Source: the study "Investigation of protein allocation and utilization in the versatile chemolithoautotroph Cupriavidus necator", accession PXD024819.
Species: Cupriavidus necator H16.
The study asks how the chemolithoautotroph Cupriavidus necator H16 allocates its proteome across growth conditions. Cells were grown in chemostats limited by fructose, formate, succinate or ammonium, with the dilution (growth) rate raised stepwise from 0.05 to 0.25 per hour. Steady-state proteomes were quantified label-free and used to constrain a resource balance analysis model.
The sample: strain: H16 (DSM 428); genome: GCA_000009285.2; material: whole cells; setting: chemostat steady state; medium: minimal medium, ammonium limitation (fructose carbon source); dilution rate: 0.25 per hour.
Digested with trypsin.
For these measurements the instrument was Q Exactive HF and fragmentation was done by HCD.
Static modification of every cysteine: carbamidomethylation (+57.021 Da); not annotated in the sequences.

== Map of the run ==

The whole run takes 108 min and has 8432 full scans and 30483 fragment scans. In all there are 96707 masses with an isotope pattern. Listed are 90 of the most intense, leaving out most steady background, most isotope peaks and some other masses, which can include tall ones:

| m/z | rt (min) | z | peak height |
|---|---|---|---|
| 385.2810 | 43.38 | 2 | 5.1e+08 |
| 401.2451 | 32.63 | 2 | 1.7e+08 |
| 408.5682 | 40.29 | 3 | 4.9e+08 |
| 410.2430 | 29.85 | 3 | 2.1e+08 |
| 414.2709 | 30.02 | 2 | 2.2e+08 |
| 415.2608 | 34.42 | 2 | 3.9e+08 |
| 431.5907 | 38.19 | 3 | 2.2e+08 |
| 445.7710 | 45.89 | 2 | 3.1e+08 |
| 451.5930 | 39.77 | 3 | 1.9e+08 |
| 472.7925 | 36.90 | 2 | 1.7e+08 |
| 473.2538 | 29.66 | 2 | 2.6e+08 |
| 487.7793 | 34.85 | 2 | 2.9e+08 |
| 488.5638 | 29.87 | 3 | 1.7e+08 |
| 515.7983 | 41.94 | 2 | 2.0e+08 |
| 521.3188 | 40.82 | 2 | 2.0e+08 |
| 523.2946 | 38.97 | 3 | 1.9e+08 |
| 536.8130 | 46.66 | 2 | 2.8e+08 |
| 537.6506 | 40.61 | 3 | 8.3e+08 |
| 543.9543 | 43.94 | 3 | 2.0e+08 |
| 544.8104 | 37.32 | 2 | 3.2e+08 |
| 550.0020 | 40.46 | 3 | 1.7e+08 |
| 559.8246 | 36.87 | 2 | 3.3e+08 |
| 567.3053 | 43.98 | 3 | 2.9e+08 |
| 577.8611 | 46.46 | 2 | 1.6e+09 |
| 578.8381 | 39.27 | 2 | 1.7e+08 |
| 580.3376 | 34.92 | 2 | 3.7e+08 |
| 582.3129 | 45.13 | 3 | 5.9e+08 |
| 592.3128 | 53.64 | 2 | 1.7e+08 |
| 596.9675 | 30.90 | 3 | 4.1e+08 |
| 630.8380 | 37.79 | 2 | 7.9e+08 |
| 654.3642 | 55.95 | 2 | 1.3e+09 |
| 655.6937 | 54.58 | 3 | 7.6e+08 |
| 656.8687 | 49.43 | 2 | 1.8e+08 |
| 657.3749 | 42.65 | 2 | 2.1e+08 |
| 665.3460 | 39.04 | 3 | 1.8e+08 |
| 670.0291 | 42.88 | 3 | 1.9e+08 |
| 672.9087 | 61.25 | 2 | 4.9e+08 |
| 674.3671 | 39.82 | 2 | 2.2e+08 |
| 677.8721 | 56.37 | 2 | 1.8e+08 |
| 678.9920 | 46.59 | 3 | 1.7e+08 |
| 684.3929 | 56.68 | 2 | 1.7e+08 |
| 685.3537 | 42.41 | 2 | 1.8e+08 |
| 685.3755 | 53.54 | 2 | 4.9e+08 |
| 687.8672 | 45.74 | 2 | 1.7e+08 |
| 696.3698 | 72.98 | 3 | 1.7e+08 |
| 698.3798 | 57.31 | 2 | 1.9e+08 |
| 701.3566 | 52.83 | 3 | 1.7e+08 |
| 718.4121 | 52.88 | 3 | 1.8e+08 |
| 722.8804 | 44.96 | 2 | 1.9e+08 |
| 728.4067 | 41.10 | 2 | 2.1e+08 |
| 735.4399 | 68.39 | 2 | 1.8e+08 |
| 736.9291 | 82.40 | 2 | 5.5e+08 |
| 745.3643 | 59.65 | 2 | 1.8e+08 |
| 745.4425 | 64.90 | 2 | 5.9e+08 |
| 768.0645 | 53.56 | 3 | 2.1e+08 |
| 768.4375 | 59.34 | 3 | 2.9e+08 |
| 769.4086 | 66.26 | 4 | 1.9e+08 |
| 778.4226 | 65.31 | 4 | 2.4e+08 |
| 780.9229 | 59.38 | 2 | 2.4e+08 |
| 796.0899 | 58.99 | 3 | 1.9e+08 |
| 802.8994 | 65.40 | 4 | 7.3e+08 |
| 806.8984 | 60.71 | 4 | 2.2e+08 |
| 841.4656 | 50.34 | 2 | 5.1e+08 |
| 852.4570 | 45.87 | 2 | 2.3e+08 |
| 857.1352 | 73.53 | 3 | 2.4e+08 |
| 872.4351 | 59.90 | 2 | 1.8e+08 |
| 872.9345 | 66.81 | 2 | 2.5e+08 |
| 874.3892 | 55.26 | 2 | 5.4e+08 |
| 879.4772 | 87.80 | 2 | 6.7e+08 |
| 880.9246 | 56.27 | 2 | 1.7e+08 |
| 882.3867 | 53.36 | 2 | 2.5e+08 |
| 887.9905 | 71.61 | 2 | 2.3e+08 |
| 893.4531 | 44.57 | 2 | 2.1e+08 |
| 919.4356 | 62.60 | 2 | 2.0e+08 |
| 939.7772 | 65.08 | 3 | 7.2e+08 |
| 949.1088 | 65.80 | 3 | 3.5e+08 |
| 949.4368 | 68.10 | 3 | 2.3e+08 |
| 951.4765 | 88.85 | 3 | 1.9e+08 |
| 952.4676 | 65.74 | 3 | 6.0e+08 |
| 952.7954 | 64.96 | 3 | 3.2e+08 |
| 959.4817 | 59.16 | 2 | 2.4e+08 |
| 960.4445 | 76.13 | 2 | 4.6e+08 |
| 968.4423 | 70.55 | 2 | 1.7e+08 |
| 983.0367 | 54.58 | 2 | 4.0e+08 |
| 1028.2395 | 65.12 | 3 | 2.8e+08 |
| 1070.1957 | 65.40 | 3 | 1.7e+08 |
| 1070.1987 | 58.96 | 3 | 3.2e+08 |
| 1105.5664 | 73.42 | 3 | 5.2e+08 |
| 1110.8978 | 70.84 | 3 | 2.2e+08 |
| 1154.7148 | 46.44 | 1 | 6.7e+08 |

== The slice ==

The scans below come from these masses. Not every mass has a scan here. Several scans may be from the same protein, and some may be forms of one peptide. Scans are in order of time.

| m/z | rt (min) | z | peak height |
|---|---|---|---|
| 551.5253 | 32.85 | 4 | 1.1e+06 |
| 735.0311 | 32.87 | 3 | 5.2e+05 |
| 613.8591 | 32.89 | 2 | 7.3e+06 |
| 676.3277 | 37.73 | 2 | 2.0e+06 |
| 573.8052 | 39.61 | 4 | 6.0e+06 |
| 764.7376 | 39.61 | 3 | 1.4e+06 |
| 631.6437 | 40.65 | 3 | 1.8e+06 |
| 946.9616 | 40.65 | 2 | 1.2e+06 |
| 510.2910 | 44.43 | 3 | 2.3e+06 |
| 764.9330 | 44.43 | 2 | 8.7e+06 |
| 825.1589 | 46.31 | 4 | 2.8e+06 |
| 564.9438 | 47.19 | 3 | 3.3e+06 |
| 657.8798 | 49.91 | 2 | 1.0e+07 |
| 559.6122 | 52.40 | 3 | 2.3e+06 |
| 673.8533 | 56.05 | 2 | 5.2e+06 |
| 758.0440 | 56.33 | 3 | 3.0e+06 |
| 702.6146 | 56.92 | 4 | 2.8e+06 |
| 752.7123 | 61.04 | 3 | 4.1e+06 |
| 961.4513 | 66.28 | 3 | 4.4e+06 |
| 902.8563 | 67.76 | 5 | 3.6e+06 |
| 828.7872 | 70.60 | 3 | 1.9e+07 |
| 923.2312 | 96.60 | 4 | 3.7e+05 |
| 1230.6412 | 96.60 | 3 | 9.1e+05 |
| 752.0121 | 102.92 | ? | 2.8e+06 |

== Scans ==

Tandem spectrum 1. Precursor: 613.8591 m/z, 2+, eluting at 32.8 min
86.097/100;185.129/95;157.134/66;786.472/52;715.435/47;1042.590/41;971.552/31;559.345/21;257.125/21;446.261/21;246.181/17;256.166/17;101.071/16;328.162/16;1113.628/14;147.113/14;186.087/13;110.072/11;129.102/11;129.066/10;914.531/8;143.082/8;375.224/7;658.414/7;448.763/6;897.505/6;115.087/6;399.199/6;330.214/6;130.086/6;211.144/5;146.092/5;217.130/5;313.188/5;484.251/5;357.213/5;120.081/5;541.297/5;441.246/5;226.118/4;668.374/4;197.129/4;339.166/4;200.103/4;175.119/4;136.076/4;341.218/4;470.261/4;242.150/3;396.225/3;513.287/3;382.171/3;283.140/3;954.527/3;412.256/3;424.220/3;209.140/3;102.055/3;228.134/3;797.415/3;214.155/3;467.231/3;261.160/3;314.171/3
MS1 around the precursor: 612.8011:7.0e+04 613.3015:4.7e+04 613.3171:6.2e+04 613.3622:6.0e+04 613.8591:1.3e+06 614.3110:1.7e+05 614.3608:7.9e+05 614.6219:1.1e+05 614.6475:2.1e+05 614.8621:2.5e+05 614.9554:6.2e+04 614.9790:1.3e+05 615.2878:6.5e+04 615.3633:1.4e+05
Call: IAAGQAGVIAEVK (confidence 0.99)
Protein: Indole-3-glycerol phosphate synthase (trpC, Q0K6I0)
Annotated peaks: 147.113 = y1, 246.181 = y2, 375.224 = y3, 446.261 = y4, 559.345 = y5, 658.414 = y6, 715.435 = y7, 786.472 = y8, 914.531 = y9, 971.552 = y10, 1042.590 = y11, 1113.628 = y12, 185.129 = b2, 256.166 = b3, 313.188 = b4, 441.246 = b5, 668.374 = b8, 129.102 = y1-H2O, 130.086 = y1-NH3, 357.213 = y3-H2O, 897.505 = y9-NH3, 448.763 = y9-H2O++, 954.527 = y10-NH3, 513.287 = y11-NH3++, 424.220 = b5-NH3, 157.134 = a2, 115.087 = internal AA-CO, 129.066 = internal AG, 143.082 = internal AA, 186.087 = internal GQ, 200.103 = internal QA, 228.134 = internal AGV, 257.125 = internal AGQ, 314.171 = internal IAE, 328.162 = internal AAGQ, 341.218 = internal AGVI, 86.097 = imm L/I, 101.071 = imm Q, 102.055 = imm E

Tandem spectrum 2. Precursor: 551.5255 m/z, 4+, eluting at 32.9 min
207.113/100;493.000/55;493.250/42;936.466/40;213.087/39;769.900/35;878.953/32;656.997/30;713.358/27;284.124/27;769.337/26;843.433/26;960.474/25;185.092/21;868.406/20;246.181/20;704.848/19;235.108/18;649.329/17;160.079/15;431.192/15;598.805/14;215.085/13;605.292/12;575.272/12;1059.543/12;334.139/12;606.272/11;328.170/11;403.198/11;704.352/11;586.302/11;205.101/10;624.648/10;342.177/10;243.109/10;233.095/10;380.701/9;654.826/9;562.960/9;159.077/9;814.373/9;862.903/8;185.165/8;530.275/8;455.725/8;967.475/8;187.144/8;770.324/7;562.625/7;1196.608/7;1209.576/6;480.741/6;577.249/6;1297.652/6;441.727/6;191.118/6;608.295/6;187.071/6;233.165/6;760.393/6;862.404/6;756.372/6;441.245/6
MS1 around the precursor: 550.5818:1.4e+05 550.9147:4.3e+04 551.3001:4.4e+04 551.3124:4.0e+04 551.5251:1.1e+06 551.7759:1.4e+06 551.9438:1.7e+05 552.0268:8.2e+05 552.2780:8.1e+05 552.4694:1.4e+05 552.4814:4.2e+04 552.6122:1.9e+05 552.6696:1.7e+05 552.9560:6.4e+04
Call: AYPDAFIQTHVAENRDEVK (confidence 0.99)
Protein: Guanine deaminase (guaD, Q0KCW6)
Annotated peaks: 246.181 = y2, 760.393 = y6, 380.701 = y6++, 960.474 = y8, 480.741 = y8++, 1059.543 = y9, 530.275 = y9++, 1196.608 = y10, 598.805 = y10++, 1297.652 = y11, 649.329 = y11++, 713.358 = y12++, 769.900 = y13++, 843.433 = y14++, 562.625 = y14+++, 878.953 = y15++, 586.302 = y15+++, 936.466 = y16++, 624.648 = y16+++, 656.997 = y17+++, 493.000 = y17++++, 235.108 = b2, 704.352 = y12-H2O++, 704.848 = y12-NH3++, 207.113 = a2, 159.077 = internal DA-CO, 185.092 = internal PD-CO, 187.071 = internal DA, 213.087 = internal PD, 284.124 = internal PDA, 334.139 = internal DAF, 431.192 = internal PDAF, 493.250 = y17++++ 13C, 562.960 = y14+++ 13C
Another precursor seems to contribute: MTLVGGQVVYGNHAHA [z=3] - 233.095 = b2, 606.272 = y6, 769.337 = y7, 868.406 = y8, 967.475 = y9, 1209.576 = y12

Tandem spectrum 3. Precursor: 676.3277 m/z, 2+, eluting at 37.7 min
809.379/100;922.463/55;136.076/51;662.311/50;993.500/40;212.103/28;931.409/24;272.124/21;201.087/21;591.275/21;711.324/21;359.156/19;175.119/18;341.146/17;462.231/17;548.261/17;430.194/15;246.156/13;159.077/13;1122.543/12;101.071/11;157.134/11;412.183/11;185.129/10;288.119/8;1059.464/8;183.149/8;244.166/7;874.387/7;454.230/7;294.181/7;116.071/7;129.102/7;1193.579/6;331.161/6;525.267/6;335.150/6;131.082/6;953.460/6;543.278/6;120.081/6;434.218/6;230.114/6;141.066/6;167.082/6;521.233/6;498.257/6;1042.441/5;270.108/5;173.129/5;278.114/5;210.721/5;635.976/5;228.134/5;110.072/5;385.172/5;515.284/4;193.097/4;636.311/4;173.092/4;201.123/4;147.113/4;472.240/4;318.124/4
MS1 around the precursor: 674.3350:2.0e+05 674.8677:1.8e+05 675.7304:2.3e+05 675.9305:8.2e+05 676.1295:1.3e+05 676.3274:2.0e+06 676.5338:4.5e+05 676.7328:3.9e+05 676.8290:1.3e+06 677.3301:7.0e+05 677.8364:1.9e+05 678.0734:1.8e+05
Call: ASAEALFAESEAR (confidence 0.99)
Protein: Guanine deaminase (guaD, Q0KCW6)
Annotated peaks: 175.119 = y1, 246.156 = y2, 462.231 = y4, 591.275 = y5, 662.311 = y6, 809.379 = y7, 922.463 = y8, 993.500 = y9, 1122.543 = y10, 1193.579 = y11, 159.077 = b2, 230.114 = b3, 359.156 = b4, 430.194 = b5, 543.278 = b6, 141.066 = b2-H2O, 212.103 = b3-H2O, 341.146 = b4-H2O, 412.183 = b5-H2O, 525.267 = b6-H2O, 131.082 = a2, 331.161 = a4, 515.284 = a6, 173.092 = internal AE-CO, 201.087 = internal AE, 270.108 = internal SAE-H2O, 272.124 = internal AEA, 288.119 = internal SAE, 120.081 = imm F
Another precursor seems to contribute: LAGVDHM[Oxidation]HTGTAVGKLEGDPLTVQGYYNVCR [z=5] - 185.129 = b2, 335.150 = y2, 434.218 = y3, 548.261 = y4, 711.324 = y5, 874.387 = y6, 931.409 = y7, 1059.464 = y8

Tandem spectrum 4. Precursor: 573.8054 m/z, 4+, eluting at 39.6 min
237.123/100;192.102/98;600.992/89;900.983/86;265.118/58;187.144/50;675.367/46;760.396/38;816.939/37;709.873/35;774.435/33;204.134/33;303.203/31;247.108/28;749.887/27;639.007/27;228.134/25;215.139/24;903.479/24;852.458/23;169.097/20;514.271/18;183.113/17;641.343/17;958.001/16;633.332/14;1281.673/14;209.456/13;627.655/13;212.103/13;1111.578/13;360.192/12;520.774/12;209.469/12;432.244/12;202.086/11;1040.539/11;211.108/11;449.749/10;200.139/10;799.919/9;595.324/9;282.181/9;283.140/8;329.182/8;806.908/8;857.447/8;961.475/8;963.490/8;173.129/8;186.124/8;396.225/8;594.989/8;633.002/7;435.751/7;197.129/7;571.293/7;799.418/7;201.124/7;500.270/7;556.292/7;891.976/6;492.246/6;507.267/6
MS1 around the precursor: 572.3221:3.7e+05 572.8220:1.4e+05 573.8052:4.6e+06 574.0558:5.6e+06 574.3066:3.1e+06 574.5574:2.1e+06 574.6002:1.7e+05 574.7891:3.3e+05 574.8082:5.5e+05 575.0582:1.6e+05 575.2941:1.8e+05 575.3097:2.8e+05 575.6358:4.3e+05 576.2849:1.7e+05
Call: YTINPALTHGIAHEVGSVEVGK (confidence 0.99)
Protein: Urease subunit alpha (ureC, Q0KCP6)
Annotated peaks: 204.134 = y2, 303.203 = y3, 432.244 = y4, 675.367 = y7, 774.435 = y8, 903.479 = y9, 1040.539 = y10, 520.774 = y10++, 1111.578 = y11, 556.292 = y11++, 1281.673 = y13, 641.343 = y13++, 709.873 = y14++, 760.396 = y15++, 507.267 = y15+++, 816.939 = y16++, 852.458 = y17++, 900.983 = y18++, 600.992 = y18+++, 958.001 = y19++, 639.007 = y19+++, 265.118 = b2, 492.246 = b4, 186.124 = y2-H2O, 329.182 = y7-H2O++, 891.976 = y18-H2O++, 247.108 = b2-H2O, 360.192 = b3-H2O, 571.293 = b5-H2O, 857.447 = b8-NH3, 237.123 = a2, 169.097 = internal PA, 187.144 = internal TI-CO, 197.129 = internal TI-H2O, 200.139 = internal IN-CO, 212.103 = internal NP, 215.139 = internal TI, 228.134 = internal IN, 282.181 = internal PAL, 283.140 = internal NPA, 396.225 = internal INPA

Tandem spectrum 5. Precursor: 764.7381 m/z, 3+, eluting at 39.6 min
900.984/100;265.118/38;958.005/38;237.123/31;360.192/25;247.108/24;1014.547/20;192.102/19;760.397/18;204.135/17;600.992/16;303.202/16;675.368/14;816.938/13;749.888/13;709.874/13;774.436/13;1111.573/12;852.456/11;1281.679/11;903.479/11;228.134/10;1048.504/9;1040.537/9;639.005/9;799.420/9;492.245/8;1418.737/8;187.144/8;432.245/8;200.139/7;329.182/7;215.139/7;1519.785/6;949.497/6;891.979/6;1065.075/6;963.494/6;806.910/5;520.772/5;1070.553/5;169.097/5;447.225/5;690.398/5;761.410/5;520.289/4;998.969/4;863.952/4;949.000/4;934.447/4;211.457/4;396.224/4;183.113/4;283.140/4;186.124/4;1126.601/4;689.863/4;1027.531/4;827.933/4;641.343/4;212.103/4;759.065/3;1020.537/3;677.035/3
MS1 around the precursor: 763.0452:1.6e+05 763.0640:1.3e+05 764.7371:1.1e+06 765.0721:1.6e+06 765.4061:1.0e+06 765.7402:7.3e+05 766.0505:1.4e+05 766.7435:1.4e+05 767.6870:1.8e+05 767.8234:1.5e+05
Same neutral mass as scan 4, at another charge and at about the same time. Recurring here: scan 4's y13++, y14++, y15++, y16++, y17++, y18++, y19++ and y19+++.
Call: YTINPALTHGIAHEVGSVEVGK (confidence 0.99)
Protein: Urease subunit alpha (ureC, Q0KCP6)
Annotated peaks: 204.135 = y2, 303.202 = y3, 432.245 = y4, 675.368 = y7, 774.436 = y8, 903.479 = y9, 1040.537 = y10, 520.772 = y10++, 1111.573 = y11, 1281.679 = y13, 641.343 = y13++, 1418.737 = y14, 709.874 = y14++, 1519.785 = y15, 760.397 = y15++, 816.938 = y16++, 852.456 = y17++, 900.984 = y18++, 958.005 = y19++, 639.005 = y19+++, 1014.547 = y20++, 1065.075 = y21++, 265.118 = b2, 492.245 = b4, 186.124 = y2-H2O, 329.182 = y7-H2O++, 891.979 = y18-H2O++, 949.000 = y19-H2O++, 949.497 = y19-NH3++, 247.108 = b2-H2O, 360.192 = b3-H2O, 237.123 = a2, 759.065 = p-NH3+++, 169.097 = internal PA, 187.144 = internal TI-CO, 200.139 = internal IN-CO, 212.103 = internal NP, 215.139 = internal TI, 228.134 = internal IN, 283.140 = internal NPA, 396.224 = internal INPA, 520.289 = internal PALTH

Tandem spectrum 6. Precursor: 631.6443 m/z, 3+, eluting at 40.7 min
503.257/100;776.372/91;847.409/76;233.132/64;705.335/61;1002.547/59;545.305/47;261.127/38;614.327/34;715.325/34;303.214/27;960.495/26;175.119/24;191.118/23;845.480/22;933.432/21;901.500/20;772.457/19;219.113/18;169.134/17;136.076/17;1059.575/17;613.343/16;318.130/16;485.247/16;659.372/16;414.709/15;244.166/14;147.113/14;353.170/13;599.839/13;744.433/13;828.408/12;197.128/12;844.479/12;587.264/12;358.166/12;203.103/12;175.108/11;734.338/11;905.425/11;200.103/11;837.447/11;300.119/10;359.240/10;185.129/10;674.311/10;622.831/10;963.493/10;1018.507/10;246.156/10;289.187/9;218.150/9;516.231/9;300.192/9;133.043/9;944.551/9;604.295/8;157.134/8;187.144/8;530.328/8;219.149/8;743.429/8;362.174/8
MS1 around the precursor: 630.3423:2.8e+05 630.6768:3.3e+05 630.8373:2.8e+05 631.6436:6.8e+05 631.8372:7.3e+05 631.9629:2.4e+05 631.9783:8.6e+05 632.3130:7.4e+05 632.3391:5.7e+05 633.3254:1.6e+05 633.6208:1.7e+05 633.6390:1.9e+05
Call: FAPTSTEAQLAACGELAR (confidence 0.99)
Protein: Guanine deaminase (guaD, Q0KCW6)
Annotated peaks: 175.119 = y1, 246.156 = y2, 359.240 = y3, 545.305 = y5, 705.335 = y6, 353.170 = y6++, 776.372 = y7, 847.409 = y8, 960.495 = y9, 219.113 = b2, 734.338 = b7, 933.432 = b9, 191.118 = a2, 300.119 = internal STE-H2O, 318.130 = internal STE, 516.231 = internal PTSTE, 587.264 = internal PTSTEA, 133.043 = imm C(cam)

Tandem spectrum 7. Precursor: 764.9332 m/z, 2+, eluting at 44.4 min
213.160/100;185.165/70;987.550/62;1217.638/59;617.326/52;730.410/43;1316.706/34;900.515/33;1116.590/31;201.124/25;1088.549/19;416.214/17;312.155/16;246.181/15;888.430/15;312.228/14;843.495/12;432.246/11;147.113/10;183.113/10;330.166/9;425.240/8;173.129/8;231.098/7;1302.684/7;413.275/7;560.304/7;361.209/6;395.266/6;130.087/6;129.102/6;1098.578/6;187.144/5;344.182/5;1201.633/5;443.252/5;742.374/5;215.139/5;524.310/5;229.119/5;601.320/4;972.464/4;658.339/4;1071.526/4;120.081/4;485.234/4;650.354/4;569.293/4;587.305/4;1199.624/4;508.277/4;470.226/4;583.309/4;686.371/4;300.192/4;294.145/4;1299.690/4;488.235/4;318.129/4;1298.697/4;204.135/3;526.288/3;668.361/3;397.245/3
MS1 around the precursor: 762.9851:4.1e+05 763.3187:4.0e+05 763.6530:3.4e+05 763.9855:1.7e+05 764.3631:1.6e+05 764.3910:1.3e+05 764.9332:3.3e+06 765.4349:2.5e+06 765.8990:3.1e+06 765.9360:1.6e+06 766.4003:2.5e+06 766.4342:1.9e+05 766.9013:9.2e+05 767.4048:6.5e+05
Call: LVVTESGILGQADVK (confidence 0.99)
Protein: Indole-3-glycerol phosphate synthase (trpC, Q0K6I0)
Annotated peaks: 147.113 = y1, 246.181 = y2, 361.209 = y3, 432.246 = y4, 560.304 = y5, 617.326 = y6, 730.410 = y7, 843.495 = y8, 900.515 = y9, 987.550 = y10, 1116.590 = y11, 1217.638 = y12, 1316.706 = y13, 213.160 = b2, 312.228 = b3, 413.275 = b4, 686.371 = b7, 129.102 = y1-H2O, 130.087 = y1-NH3, 344.182 = y3-NH3, 1098.578 = y11-H2O, 1199.624 = y12-H2O, 1298.697 = y13-H2O, 1299.690 = y13-NH3, 395.266 = b4-H2O, 524.310 = b5-H2O, 668.361 = b7-H2O, 185.165 = a2, 173.129 = internal VT-CO, 183.113 = internal VT-H2O, 201.124 = internal VT, 231.098 = internal TE, 300.192 = internal VVT, 318.129 = internal TES
Another precursor seems to contribute: EVTITVTELEPDGK [z=2] - 204.135 = y2, 229.119 = b2, 330.166 = b3, 416.214 = y4, 443.252 = b4, 658.339 = y6, 888.430 = y8, 1088.549 = y10, 1201.633 = y11, 1302.684 = y12

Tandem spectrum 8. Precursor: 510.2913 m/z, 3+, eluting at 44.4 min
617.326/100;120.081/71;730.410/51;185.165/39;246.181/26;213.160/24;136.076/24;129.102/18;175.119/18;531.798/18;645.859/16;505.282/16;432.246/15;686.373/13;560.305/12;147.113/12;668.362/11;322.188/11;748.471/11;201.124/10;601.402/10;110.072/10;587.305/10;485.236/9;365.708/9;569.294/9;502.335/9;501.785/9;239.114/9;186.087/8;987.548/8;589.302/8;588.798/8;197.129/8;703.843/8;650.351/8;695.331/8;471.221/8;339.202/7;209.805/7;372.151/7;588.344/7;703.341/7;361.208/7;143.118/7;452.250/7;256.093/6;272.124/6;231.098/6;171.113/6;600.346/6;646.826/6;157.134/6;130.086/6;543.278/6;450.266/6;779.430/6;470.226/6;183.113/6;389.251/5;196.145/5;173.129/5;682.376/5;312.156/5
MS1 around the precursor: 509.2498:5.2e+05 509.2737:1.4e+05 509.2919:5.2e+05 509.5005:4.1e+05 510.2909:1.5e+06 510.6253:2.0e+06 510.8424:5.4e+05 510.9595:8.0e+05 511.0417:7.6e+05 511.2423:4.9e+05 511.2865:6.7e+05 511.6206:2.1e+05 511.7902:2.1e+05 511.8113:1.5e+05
Same neutral mass as scan 7, in a different charge state and at about the same time. Recurring here: scan 7's y1, y2, y3, y4, y5, y6, y7 and y10.
Call: LVVTESGILGQADVK (confidence 0.99)
Protein: Indole-3-glycerol phosphate synthase (trpC, Q0K6I0)
Annotated peaks: 147.113 = y1, 246.181 = y2, 361.208 = y3, 432.246 = y4, 560.305 = y5, 617.326 = y6, 730.410 = y7, 365.708 = y7++, 987.548 = y10, 213.160 = b2, 686.373 = b7, 129.102 = y1-H2O, 130.086 = y1-NH3, 543.278 = y5-NH3, 668.362 = b7-H2O, 185.165 = a2, 143.118 = internal GI-CO, 171.113 = internal GI, 173.129 = internal VT-CO, 183.113 = internal VT-H2O, 186.087 = internal GQ, 201.124 = internal VT, 231.098 = internal TE, 372.151 = internal GQAD
Another precursor seems to contribute: GSEFVLTIR [z=2] - 175.119 = y1, 389.251 = y3, 502.335 = y4, 601.402 = y5, 748.471 = y6

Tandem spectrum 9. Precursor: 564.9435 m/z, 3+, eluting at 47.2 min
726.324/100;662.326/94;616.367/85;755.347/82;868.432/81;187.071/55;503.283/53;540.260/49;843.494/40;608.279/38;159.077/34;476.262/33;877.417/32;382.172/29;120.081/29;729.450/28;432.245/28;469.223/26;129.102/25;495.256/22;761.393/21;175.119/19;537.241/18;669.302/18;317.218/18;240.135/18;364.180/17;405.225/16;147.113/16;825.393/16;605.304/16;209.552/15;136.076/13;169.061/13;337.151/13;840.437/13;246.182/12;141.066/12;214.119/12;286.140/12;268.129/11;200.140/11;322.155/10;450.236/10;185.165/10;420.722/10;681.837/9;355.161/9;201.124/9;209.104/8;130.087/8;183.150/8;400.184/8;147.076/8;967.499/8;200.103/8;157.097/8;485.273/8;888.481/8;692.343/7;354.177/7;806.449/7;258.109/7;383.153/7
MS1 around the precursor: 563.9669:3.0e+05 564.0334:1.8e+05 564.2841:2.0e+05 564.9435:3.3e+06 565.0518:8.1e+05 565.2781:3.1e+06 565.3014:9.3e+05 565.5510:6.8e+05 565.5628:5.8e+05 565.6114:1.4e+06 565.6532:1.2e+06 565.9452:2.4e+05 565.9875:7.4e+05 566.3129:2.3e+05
Call: DANVHAFLVGEAFM[Oxidation]R (confidence 0.99)
Protein: Indole-3-glycerol phosphate synthase (trpC, Q0K6I0)
Annotated peaks: 175.119 = y1, 322.155 = y2, 469.223 = y3, 540.260 = y4, 669.302 = y5, 726.324 = y6, 825.393 = y7, 187.071 = b2, 400.184 = b4, 537.241 = b5, 608.279 = b6, 755.347 = b7, 868.432 = b8, 967.499 = b9, 405.225 = y3-CH4SO, 476.262 = y4-CH4SO, 605.304 = y5-CH4SO, 662.326 = y6-CH4SO, 761.393 = y7-CH4SO, 169.061 = b2-H2O, 382.172 = b4-H2O, 383.153 = b4-NH3, 159.077 = a2, 840.437 = a8, 129.102 = internal VG-CO, 157.097 = internal VG, 209.104 = internal HA, 214.119 = internal NV, 258.109 = internal GEA, 268.129 = internal VGE-H2O, 286.140 = internal VGE, 120.081 = imm F

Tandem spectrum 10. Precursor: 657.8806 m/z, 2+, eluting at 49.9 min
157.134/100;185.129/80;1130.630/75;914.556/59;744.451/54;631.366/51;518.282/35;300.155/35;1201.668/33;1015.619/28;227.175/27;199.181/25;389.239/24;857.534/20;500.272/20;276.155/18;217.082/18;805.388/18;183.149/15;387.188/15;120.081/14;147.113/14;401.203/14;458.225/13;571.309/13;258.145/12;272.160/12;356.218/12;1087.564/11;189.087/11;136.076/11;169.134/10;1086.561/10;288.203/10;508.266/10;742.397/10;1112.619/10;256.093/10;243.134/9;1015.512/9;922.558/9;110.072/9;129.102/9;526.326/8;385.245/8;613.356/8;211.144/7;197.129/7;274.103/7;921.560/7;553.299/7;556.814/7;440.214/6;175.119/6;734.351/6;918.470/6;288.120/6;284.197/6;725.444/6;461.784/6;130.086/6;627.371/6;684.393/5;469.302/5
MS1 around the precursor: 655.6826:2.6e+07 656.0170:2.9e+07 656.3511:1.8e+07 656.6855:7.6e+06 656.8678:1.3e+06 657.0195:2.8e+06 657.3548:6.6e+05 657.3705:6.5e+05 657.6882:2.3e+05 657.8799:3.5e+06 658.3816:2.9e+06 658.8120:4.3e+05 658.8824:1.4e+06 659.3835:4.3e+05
Call: LADTGLIIEIEK (confidence 0.99)
Protein: Urease subunit alpha (ureC, Q0KCP6)
Annotated peaks: 147.113 = y1, 276.155 = y2, 389.239 = y3, 518.282 = y4, 631.366 = y5, 744.451 = y6, 857.534 = y7, 914.556 = y8, 1130.630 = y10, 1201.668 = y11, 185.129 = b2, 300.155 = b3, 401.203 = b4, 458.225 = b5, 571.309 = b6, 684.393 = b7, 129.102 = y1-H2O, 130.086 = y1-NH3, 258.145 = y2-H2O, 500.272 = y4-H2O, 613.356 = y5-H2O, 1112.619 = y10-H2O, 556.814 = y10-H2O++, 440.214 = b5-H2O, 553.299 = b6-H2O, 157.134 = a2, 272.160 = a3, 189.087 = internal DT-CO, 217.082 = internal DT, 243.134 = internal IE, 256.093 = internal DTG-H2O, 274.103 = internal DTG, 284.197 = internal GLI, 288.120 = internal ADT, 356.218 = internal IIE, 385.245 = internal TGLI, 387.188 = internal DTGL, 469.302 = internal LIIE
Another precursor seems to contribute: LIAPIAMEEGLR [z=2] - 175.119 = y1, 227.175 = b2, 288.203 = y2, 734.351 = y6, 805.388 = y7, 918.470 = y8, 1086.561 = y10

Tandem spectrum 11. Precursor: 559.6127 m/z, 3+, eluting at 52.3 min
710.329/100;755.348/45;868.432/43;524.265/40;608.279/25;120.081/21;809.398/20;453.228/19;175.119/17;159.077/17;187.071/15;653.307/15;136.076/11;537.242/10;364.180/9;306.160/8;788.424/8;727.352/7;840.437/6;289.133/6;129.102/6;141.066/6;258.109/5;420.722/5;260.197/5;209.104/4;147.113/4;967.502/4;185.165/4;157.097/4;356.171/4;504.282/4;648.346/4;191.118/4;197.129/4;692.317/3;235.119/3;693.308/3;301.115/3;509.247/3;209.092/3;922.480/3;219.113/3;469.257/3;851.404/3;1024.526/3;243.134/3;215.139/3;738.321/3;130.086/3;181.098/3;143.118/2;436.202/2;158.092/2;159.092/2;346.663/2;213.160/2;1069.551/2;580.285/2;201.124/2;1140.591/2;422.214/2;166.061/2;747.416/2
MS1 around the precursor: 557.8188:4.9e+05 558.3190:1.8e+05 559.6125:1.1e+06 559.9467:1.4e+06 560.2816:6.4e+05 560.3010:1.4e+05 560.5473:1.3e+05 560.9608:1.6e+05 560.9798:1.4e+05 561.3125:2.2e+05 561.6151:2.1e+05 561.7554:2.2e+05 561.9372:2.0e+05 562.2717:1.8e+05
Compared with scan 9, the neutral mass is about 15.99 Da lighter. Recurring here: that scan's b2, b5, b6, b7, b8, b9 and y1. Shifted by that mass: that scan's y2 to 306.160, y3 to 453.228, y4 to 524.265, y5 to 653.307, y6 to 710.329.
Call: DANVHAFLVGEAFMR (confidence 0.99)
Protein: Indole-3-glycerol phosphate synthase (trpC, Q0K6I0)
Annotated peaks: 175.119 = y1, 306.160 = y2, 453.228 = y3, 524.265 = y4, 653.307 = y5, 710.329 = y6, 809.398 = y7, 922.480 = y8, 1069.551 = y9, 1140.591 = y10, 187.071 = b2, 301.115 = b3, 537.242 = b5, 608.279 = b6, 755.348 = b7, 868.432 = b8, 967.502 = b9, 1024.526 = b10, 158.092 = y1-NH3, 289.133 = y2-NH3, 436.202 = y3-NH3, 692.317 = y6-H2O, 693.308 = y6-NH3, 346.663 = y6-H2O++, 738.321 = b7-NH3, 851.404 = b8-NH3, 159.077 = a2, 509.247 = a5, 580.285 = a6, 727.352 = a7, 840.437 = a8, 129.102 = internal VG-CO, 157.097 = internal VG, 185.165 = internal LV-CO, 191.118 = internal AF-CO, 209.104 = internal HA, 213.160 = internal LV, 219.113 = internal AF, 258.109 = internal GEA, 356.171 = internal HAF, 422.214 = internal ANVH, 469.257 = internal HAFL, 120.081 = imm F

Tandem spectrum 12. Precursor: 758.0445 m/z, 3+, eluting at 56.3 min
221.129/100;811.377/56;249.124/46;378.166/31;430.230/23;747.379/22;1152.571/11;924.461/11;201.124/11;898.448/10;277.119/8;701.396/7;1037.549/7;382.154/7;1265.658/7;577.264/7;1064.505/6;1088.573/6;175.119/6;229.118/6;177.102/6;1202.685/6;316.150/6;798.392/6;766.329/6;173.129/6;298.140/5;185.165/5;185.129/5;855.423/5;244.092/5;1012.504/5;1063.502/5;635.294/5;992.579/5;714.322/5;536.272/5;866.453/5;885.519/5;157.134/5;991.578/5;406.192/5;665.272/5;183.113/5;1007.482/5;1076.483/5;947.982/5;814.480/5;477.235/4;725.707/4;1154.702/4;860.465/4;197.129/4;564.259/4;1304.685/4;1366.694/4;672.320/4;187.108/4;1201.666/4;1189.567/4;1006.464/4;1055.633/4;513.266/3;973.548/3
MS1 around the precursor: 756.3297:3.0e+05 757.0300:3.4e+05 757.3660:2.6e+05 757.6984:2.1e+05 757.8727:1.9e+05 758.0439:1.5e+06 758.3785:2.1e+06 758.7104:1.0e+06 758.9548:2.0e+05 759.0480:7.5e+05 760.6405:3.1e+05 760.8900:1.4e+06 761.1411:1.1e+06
Call: TFEVSLDNTLDLLPHM[Oxidation]PADK (confidence 0.99)
Protein: Indole-3-glycerol phosphate synthase (trpC, Q0K6I0)
Annotated peaks: 430.230 = y4, 577.264 = y5, 714.322 = y6, 811.377 = y7, 406.192 = y7++, 924.461 = y8, 1037.549 = y9, 1152.571 = y10, 1265.658 = y11, 1366.694 = y12, 798.392 = y14++, 898.448 = y16++, 947.982 = y17++, 1012.504 = y18++, 249.124 = b2, 378.166 = b3, 477.235 = b4, 1063.502 = b19++, 316.150 = y3-NH3, 513.266 = y5-CH4SO, 747.379 = y7-CH4SO, 860.465 = y8-CH4SO, 973.548 = y9-CH4SO, 1088.573 = y10-CH4SO, 866.453 = y16-CH4SO++, 221.129 = a2, 173.129 = internal SL-CO, 183.113 = internal SL-H2O, 187.108 = internal VS, 201.124 = internal SL, 229.118 = internal EV, 277.119 = internal FE, 382.154 = internal PHM[Oxidation], 665.272 = internal PHM[Oxidation]PAD

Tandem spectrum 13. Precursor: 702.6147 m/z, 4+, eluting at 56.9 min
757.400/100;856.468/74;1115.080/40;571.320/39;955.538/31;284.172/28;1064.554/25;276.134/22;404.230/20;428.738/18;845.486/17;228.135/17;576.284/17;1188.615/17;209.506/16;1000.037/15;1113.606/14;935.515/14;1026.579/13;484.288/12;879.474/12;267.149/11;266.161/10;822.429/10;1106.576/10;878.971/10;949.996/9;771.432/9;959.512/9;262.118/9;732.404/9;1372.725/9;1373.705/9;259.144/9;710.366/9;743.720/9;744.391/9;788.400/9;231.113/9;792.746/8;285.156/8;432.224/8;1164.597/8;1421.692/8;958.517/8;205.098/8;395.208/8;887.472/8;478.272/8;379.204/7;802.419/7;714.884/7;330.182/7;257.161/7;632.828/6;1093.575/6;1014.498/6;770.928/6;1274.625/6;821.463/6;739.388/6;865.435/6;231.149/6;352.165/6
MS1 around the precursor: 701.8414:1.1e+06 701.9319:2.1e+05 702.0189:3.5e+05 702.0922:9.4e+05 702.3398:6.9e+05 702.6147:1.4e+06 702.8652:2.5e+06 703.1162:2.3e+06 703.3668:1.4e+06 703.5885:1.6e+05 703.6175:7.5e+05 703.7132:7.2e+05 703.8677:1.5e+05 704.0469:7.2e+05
Call: GVAGFFTEELLRN[Deamidated]GTTSAVVWSTVHK (confidence 0.95)
Protein: Guanine deaminase (guaD, Q0KCW6)
Annotated peaks: 284.172 = y2, 484.288 = y4, 571.320 = y5, 757.400 = y6, 379.204 = y6++, 856.468 = y7, 428.738 = y7++, 955.538 = y8, 478.272 = y8++, 1026.579 = y9, 1113.606 = y10, 1372.725 = y13, 822.429 = y15++, 878.971 = y16++, 935.515 = y17++, 1000.037 = y18++, 1064.554 = y19++, 1115.080 = y20++, 743.720 = y20+++, 1188.615 = y21++, 792.746 = y21+++, 228.135 = b3, 285.156 = b4, 432.224 = b5, 1164.597 = b11, 266.161 = y2-H2O, 739.388 = y6-H2O, 1106.576 = y20-NH3++, 788.400 = b15-H2O++, 257.161 = a4, 404.230 = a5, 205.098 = internal GF, 276.134 = internal AGF, 352.165 = internal GFF, 879.474 = y16++ 13C

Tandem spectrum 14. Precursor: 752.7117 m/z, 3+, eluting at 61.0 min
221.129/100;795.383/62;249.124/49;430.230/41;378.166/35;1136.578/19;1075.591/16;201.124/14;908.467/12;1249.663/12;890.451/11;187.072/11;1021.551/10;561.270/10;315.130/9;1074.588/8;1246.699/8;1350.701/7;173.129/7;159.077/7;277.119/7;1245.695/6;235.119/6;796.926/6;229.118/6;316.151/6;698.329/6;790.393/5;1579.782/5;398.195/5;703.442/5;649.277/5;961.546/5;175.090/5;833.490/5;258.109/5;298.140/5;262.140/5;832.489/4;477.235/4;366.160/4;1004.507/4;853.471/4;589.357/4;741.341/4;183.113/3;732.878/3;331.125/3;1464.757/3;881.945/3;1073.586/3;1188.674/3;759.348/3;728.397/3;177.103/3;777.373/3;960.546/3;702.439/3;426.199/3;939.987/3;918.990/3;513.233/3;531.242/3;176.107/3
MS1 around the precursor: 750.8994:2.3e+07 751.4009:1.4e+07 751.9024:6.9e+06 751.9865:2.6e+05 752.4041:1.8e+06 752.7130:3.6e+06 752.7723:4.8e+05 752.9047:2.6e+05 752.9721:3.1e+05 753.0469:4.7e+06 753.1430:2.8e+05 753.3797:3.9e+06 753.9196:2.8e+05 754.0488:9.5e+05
Against scan 12, this peptide measures about 16.00 Da lighter. Recurring here: that scan's b2, b3, b4 and y4. Moved by the same mass, divided by the ion's charge: scan 12's y5 to 561.270, y6 to 698.329, y7 to 795.383, y7++ to 398.195, y8 to 908.467.
Call: TFEVSLDNTLDLLPHMPADK (confidence 0.99)
Protein: Indole-3-glycerol phosphate synthase (trpC, Q0K6I0)
Annotated peaks: 262.140 = y2, 430.230 = y4, 561.270 = y5, 698.329 = y6, 795.383 = y7, 398.195 = y7++, 908.467 = y8, 1021.551 = y9, 1136.578 = y10, 1249.663 = y11, 1350.701 = y12, 1464.757 = y13, 732.878 = y13++, 1579.782 = y14, 790.393 = y14++, 890.451 = y16++, 939.987 = y17++, 1004.507 = y18++, 249.124 = b2, 378.166 = b3, 477.235 = b4, 316.151 = y3-NH3, 777.373 = y7-H2O, 881.945 = y16-NH3++, 221.129 = a2, 159.077 = internal AD-CO, 173.129 = internal SL-CO, 183.113 = internal SL-H2O, 187.072 = internal AD, 201.124 = internal SL, 229.118 = internal EV, 235.119 = internal PH, 277.119 = internal FE, 331.125 = internal DNT, 366.160 = internal PHM, 649.277 = internal PHMPAD

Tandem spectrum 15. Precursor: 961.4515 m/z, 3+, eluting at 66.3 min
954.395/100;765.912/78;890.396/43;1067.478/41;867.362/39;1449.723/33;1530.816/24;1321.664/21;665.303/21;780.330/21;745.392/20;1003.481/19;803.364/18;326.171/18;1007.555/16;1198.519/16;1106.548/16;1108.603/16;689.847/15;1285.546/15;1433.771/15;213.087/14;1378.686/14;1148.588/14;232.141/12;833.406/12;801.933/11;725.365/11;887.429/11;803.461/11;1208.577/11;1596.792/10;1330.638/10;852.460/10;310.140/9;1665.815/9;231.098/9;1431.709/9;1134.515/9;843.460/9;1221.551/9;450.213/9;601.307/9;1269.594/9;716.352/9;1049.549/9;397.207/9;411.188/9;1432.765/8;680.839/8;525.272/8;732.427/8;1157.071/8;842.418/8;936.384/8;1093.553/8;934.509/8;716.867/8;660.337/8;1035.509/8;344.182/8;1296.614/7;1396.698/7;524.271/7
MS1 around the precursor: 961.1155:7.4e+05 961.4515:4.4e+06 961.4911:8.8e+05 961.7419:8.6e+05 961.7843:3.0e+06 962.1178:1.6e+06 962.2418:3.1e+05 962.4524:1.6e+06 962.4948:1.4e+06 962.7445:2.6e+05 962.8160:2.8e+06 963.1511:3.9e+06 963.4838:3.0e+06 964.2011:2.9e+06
Call: ETIAAEDILHDLGAFSMISSDSQAM[Oxidation]GR picked at isotope +1 (confidence 0.99)
Protein: Urease subunit alpha (ureC, Q0KCP6)
Annotated peaks: 232.141 = y2, 450.213 = y4, 665.303 = y6, 780.330 = y7, 867.362 = y8, 954.395 = y9, 1067.478 = y10, 1198.519 = y11, 1285.546 = y12, 1269.594 = y24++, 231.098 = b2, 344.182 = b3, 1093.553 = b10, 1208.577 = b11, 1321.664 = b12, 1378.686 = b13, 689.847 = b13++, 1449.723 = b14, 725.365 = b14++, 1596.792 = b15, 842.418 = b16++, 601.307 = y6-CH4SO, 803.364 = y8-CH4SO, 890.396 = y9-CH4SO, 936.384 = y9-H2O, 1003.481 = y10-CH4SO, 1134.515 = y11-CH4SO, 1221.551 = y12-CH4SO, 213.087 = b2-H2O, 326.171 = b3-H2O, 397.207 = b4-H2O, 680.839 = b13-H2O++, 1431.709 = b14-H2O, 1665.815 = b16-H2O, 833.406 = b16-H2O++

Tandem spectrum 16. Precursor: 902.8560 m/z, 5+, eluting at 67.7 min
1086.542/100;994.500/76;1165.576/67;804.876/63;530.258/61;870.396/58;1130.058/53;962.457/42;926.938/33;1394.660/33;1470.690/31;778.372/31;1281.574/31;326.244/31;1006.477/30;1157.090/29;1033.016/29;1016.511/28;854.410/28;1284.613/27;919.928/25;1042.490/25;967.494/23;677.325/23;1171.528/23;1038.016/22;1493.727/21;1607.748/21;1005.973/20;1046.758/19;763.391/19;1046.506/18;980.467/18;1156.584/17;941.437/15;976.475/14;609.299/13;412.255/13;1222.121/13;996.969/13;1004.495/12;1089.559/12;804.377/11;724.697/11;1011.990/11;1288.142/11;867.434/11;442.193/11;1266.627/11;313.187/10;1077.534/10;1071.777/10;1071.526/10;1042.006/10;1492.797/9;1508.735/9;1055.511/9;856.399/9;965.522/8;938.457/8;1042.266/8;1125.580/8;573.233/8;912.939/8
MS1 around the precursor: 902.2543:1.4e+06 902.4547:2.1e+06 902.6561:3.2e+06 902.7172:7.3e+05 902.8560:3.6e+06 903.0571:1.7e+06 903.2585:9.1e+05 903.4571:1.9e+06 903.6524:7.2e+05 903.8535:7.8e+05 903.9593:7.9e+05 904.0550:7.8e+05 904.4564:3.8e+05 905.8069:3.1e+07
Call: LIVPGFIDTHVHYPQTDMIASPSPGLLHWLETYTFPEER picked at isotope +3 (confidence 0.90)
Protein: Guanine deaminase (guaD, Q0KCW6)
Annotated peaks: 530.258 = y4, 677.325 = y5, 778.372 = y6, 941.437 = y7, 1042.490 = y8, 1171.528 = y9, 1284.613 = y10, 1470.690 = y11, 1607.748 = y12, 804.377 = y12++, 994.500 = y16++, 1038.016 = y17++, 1086.542 = y18++, 724.697 = y18+++, 1130.058 = y19++, 1165.576 = y20++, 1222.121 = y21++, 326.244 = b3, 1492.797 = b13, 967.494 = b17++, 1033.016 = b18++, 1089.559 = b19++, 1077.534 = y18-H2O++, 442.193 = internal PQTD, 573.233 = internal PQTDM, 804.876 = y12++ 13C

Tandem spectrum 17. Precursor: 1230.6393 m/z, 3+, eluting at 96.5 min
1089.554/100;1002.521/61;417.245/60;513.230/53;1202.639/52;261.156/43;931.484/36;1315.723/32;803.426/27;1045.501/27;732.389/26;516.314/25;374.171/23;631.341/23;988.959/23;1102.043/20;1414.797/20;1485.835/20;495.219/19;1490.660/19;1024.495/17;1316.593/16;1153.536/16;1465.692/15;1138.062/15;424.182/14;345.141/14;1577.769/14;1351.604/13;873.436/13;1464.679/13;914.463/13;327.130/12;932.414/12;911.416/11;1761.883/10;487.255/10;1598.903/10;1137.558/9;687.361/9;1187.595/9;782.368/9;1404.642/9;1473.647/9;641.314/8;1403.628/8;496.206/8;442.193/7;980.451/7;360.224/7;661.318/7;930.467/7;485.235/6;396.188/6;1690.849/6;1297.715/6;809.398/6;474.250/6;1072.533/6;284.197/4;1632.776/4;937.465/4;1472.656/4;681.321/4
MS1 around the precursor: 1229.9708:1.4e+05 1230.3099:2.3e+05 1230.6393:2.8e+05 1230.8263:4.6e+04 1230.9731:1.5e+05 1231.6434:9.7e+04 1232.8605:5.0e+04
Call: ETNPAPATELEYSSPFELLIAVLLSAQATDVGVNK picked at isotope +2 (confidence 0.99)
Protein: Endonuclease III (nth, Q0KCI3)
Annotated peaks: 261.156 = y2, 360.224 = y3, 417.245 = y4, 516.314 = y5, 631.341 = y6, 732.389 = y7, 803.426 = y8, 931.484 = y9, 1002.521 = y10, 1089.554 = y11, 1202.639 = y12, 1315.723 = y13, 1414.797 = y14, 1485.835 = y15, 1598.903 = y16, 345.141 = b3, 442.193 = b4, 513.230 = b5, 681.321 = b7, 782.368 = b8, 911.416 = b9, 1024.495 = b10, 1153.536 = b11, 1316.593 = b12, 1403.628 = b13, 1490.660 = b14, 914.463 = y9-NH3, 1072.533 = y11-NH3, 1297.715 = y13-H2O, 327.130 = b3-H2O, 424.182 = b4-H2O, 495.219 = b5-H2O, 496.206 = b5-NH3, 1472.656 = b14-H2O, 1473.647 = b14-NH3, 485.235 = a5, 284.197 = internal IAV, 374.171 = internal PFE, 487.255 = internal PFEL, 641.314 = internal PATELE, 1404.642 = b13 13C

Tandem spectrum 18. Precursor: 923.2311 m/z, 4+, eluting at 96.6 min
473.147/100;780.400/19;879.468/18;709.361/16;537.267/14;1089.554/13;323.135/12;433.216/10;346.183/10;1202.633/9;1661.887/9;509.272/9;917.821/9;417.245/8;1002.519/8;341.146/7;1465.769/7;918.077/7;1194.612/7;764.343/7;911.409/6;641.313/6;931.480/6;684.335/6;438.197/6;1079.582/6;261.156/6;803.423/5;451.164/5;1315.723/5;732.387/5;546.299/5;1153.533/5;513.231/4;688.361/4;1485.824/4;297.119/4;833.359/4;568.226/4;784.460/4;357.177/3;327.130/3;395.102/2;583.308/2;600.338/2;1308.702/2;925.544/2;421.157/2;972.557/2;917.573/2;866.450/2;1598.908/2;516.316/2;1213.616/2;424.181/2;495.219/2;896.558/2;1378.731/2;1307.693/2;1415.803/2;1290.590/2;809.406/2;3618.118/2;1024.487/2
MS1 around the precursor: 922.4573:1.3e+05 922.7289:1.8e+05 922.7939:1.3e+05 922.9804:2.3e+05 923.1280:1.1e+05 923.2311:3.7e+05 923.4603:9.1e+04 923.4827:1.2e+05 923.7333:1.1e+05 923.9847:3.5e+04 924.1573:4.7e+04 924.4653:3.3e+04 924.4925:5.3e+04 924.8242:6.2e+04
Call: ETNPAPATELEYSSPFELLIAVLLSAQATDVGVNK picked at isotope +2 (confidence 0.90)
Protein: Endonuclease III (nth, Q0KCI3)
Annotated peaks: 261.156 = y2, 417.245 = y4, 516.316 = y5, 732.387 = y7, 803.423 = y8, 931.480 = y9, 1002.519 = y10, 1089.554 = y11, 1202.633 = y12, 1315.723 = y13, 1485.824 = y15, 1598.908 = y16, 513.231 = b5, 911.409 = b9, 1024.487 = b10, 1153.533 = b11, 327.130 = b3-H2O, 424.181 = b4-H2O, 495.219 = b5-H2O, 600.338 = internal PFELL, 641.313 = internal PATELE

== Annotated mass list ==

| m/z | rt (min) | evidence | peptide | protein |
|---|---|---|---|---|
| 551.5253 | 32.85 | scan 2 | AYPDAFIQTHVAENRDEVK | guaD |
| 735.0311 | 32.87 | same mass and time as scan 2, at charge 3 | AYPDAFIQTHVAENRDEVK | guaD |
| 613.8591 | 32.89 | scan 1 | IAAGQAGVIAEVK | trpC |
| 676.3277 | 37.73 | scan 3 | ASAEALFAESEAR | guaD |
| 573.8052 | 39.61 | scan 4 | YTINPALTHGIAHEVGSVEVGK | ureC |
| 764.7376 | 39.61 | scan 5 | YTINPALTHGIAHEVGSVEVGK | ureC |
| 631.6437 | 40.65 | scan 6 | FAPTSTEAQLAACGELAR | guaD |
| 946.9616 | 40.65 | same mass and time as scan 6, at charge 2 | FAPTSTEAQLAACGELAR | guaD |
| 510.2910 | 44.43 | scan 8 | LVVTESGILGQADVK | trpC |
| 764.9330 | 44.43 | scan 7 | LVVTESGILGQADVK | trpC |
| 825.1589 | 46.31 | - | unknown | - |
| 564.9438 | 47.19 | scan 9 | DANVHAFLVGEAFM[Oxidation]R | trpC |
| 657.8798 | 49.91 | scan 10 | LADTGLIIEIEK | ureC |
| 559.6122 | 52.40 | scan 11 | DANVHAFLVGEAFMR | trpC |
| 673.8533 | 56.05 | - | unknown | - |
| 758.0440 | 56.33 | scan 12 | TFEVSLDNTLDLLPHM[Oxidation]PADK | trpC |
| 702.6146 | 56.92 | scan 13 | GVAGFFTEELLRN[Deamidated]GTTSAVVWSTVHK | guaD |
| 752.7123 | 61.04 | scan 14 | TFEVSLDNTLDLLPHMPADK | trpC |
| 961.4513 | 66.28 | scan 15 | ETIAAEDILHDLGAFSMISSDSQAM[Oxidation]GR picked at isotope +1 | ureC |
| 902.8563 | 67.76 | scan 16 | LIVPGFIDTHVHYPQTDMIASPSPGLLHWLETYTFPEER picked at isotope +3 | guaD |
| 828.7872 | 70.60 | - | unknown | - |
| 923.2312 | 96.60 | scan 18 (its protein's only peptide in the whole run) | ETNPAPATELEYSSPFELLIAVLLSAQATDVGVNK picked at isotope +2 | nth (rests on one peptide) |
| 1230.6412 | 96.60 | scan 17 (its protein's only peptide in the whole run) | ETNPAPATELEYSSPFELLIAVLLSAQATDVGVNK picked at isotope +2 | nth (rests on one peptide) |
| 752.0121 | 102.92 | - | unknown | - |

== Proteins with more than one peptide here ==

- Scans 1, 7, 8, 9, 11, 12 and 14: 4 peptides of Indole-3-glycerol phosphate synthase (trpC, Q0K6I0). These scans cover residues 54-66, 202-236 and 240-254 of its 267 residues.
- Scans 2, 3, 6, 13 and 16: 5 peptides of Guanine deaminase (guaD, Q0KCW6). These scans cover residues 73-111, 121-159 and 210-246 of its 440 residues.
- Scans 4, 5, 10 and 15: 3 peptides of Urease subunit alpha (ureC, Q0KCP6). These scans cover residues 23-34, 340-366 and 411-432 of its 571 residues.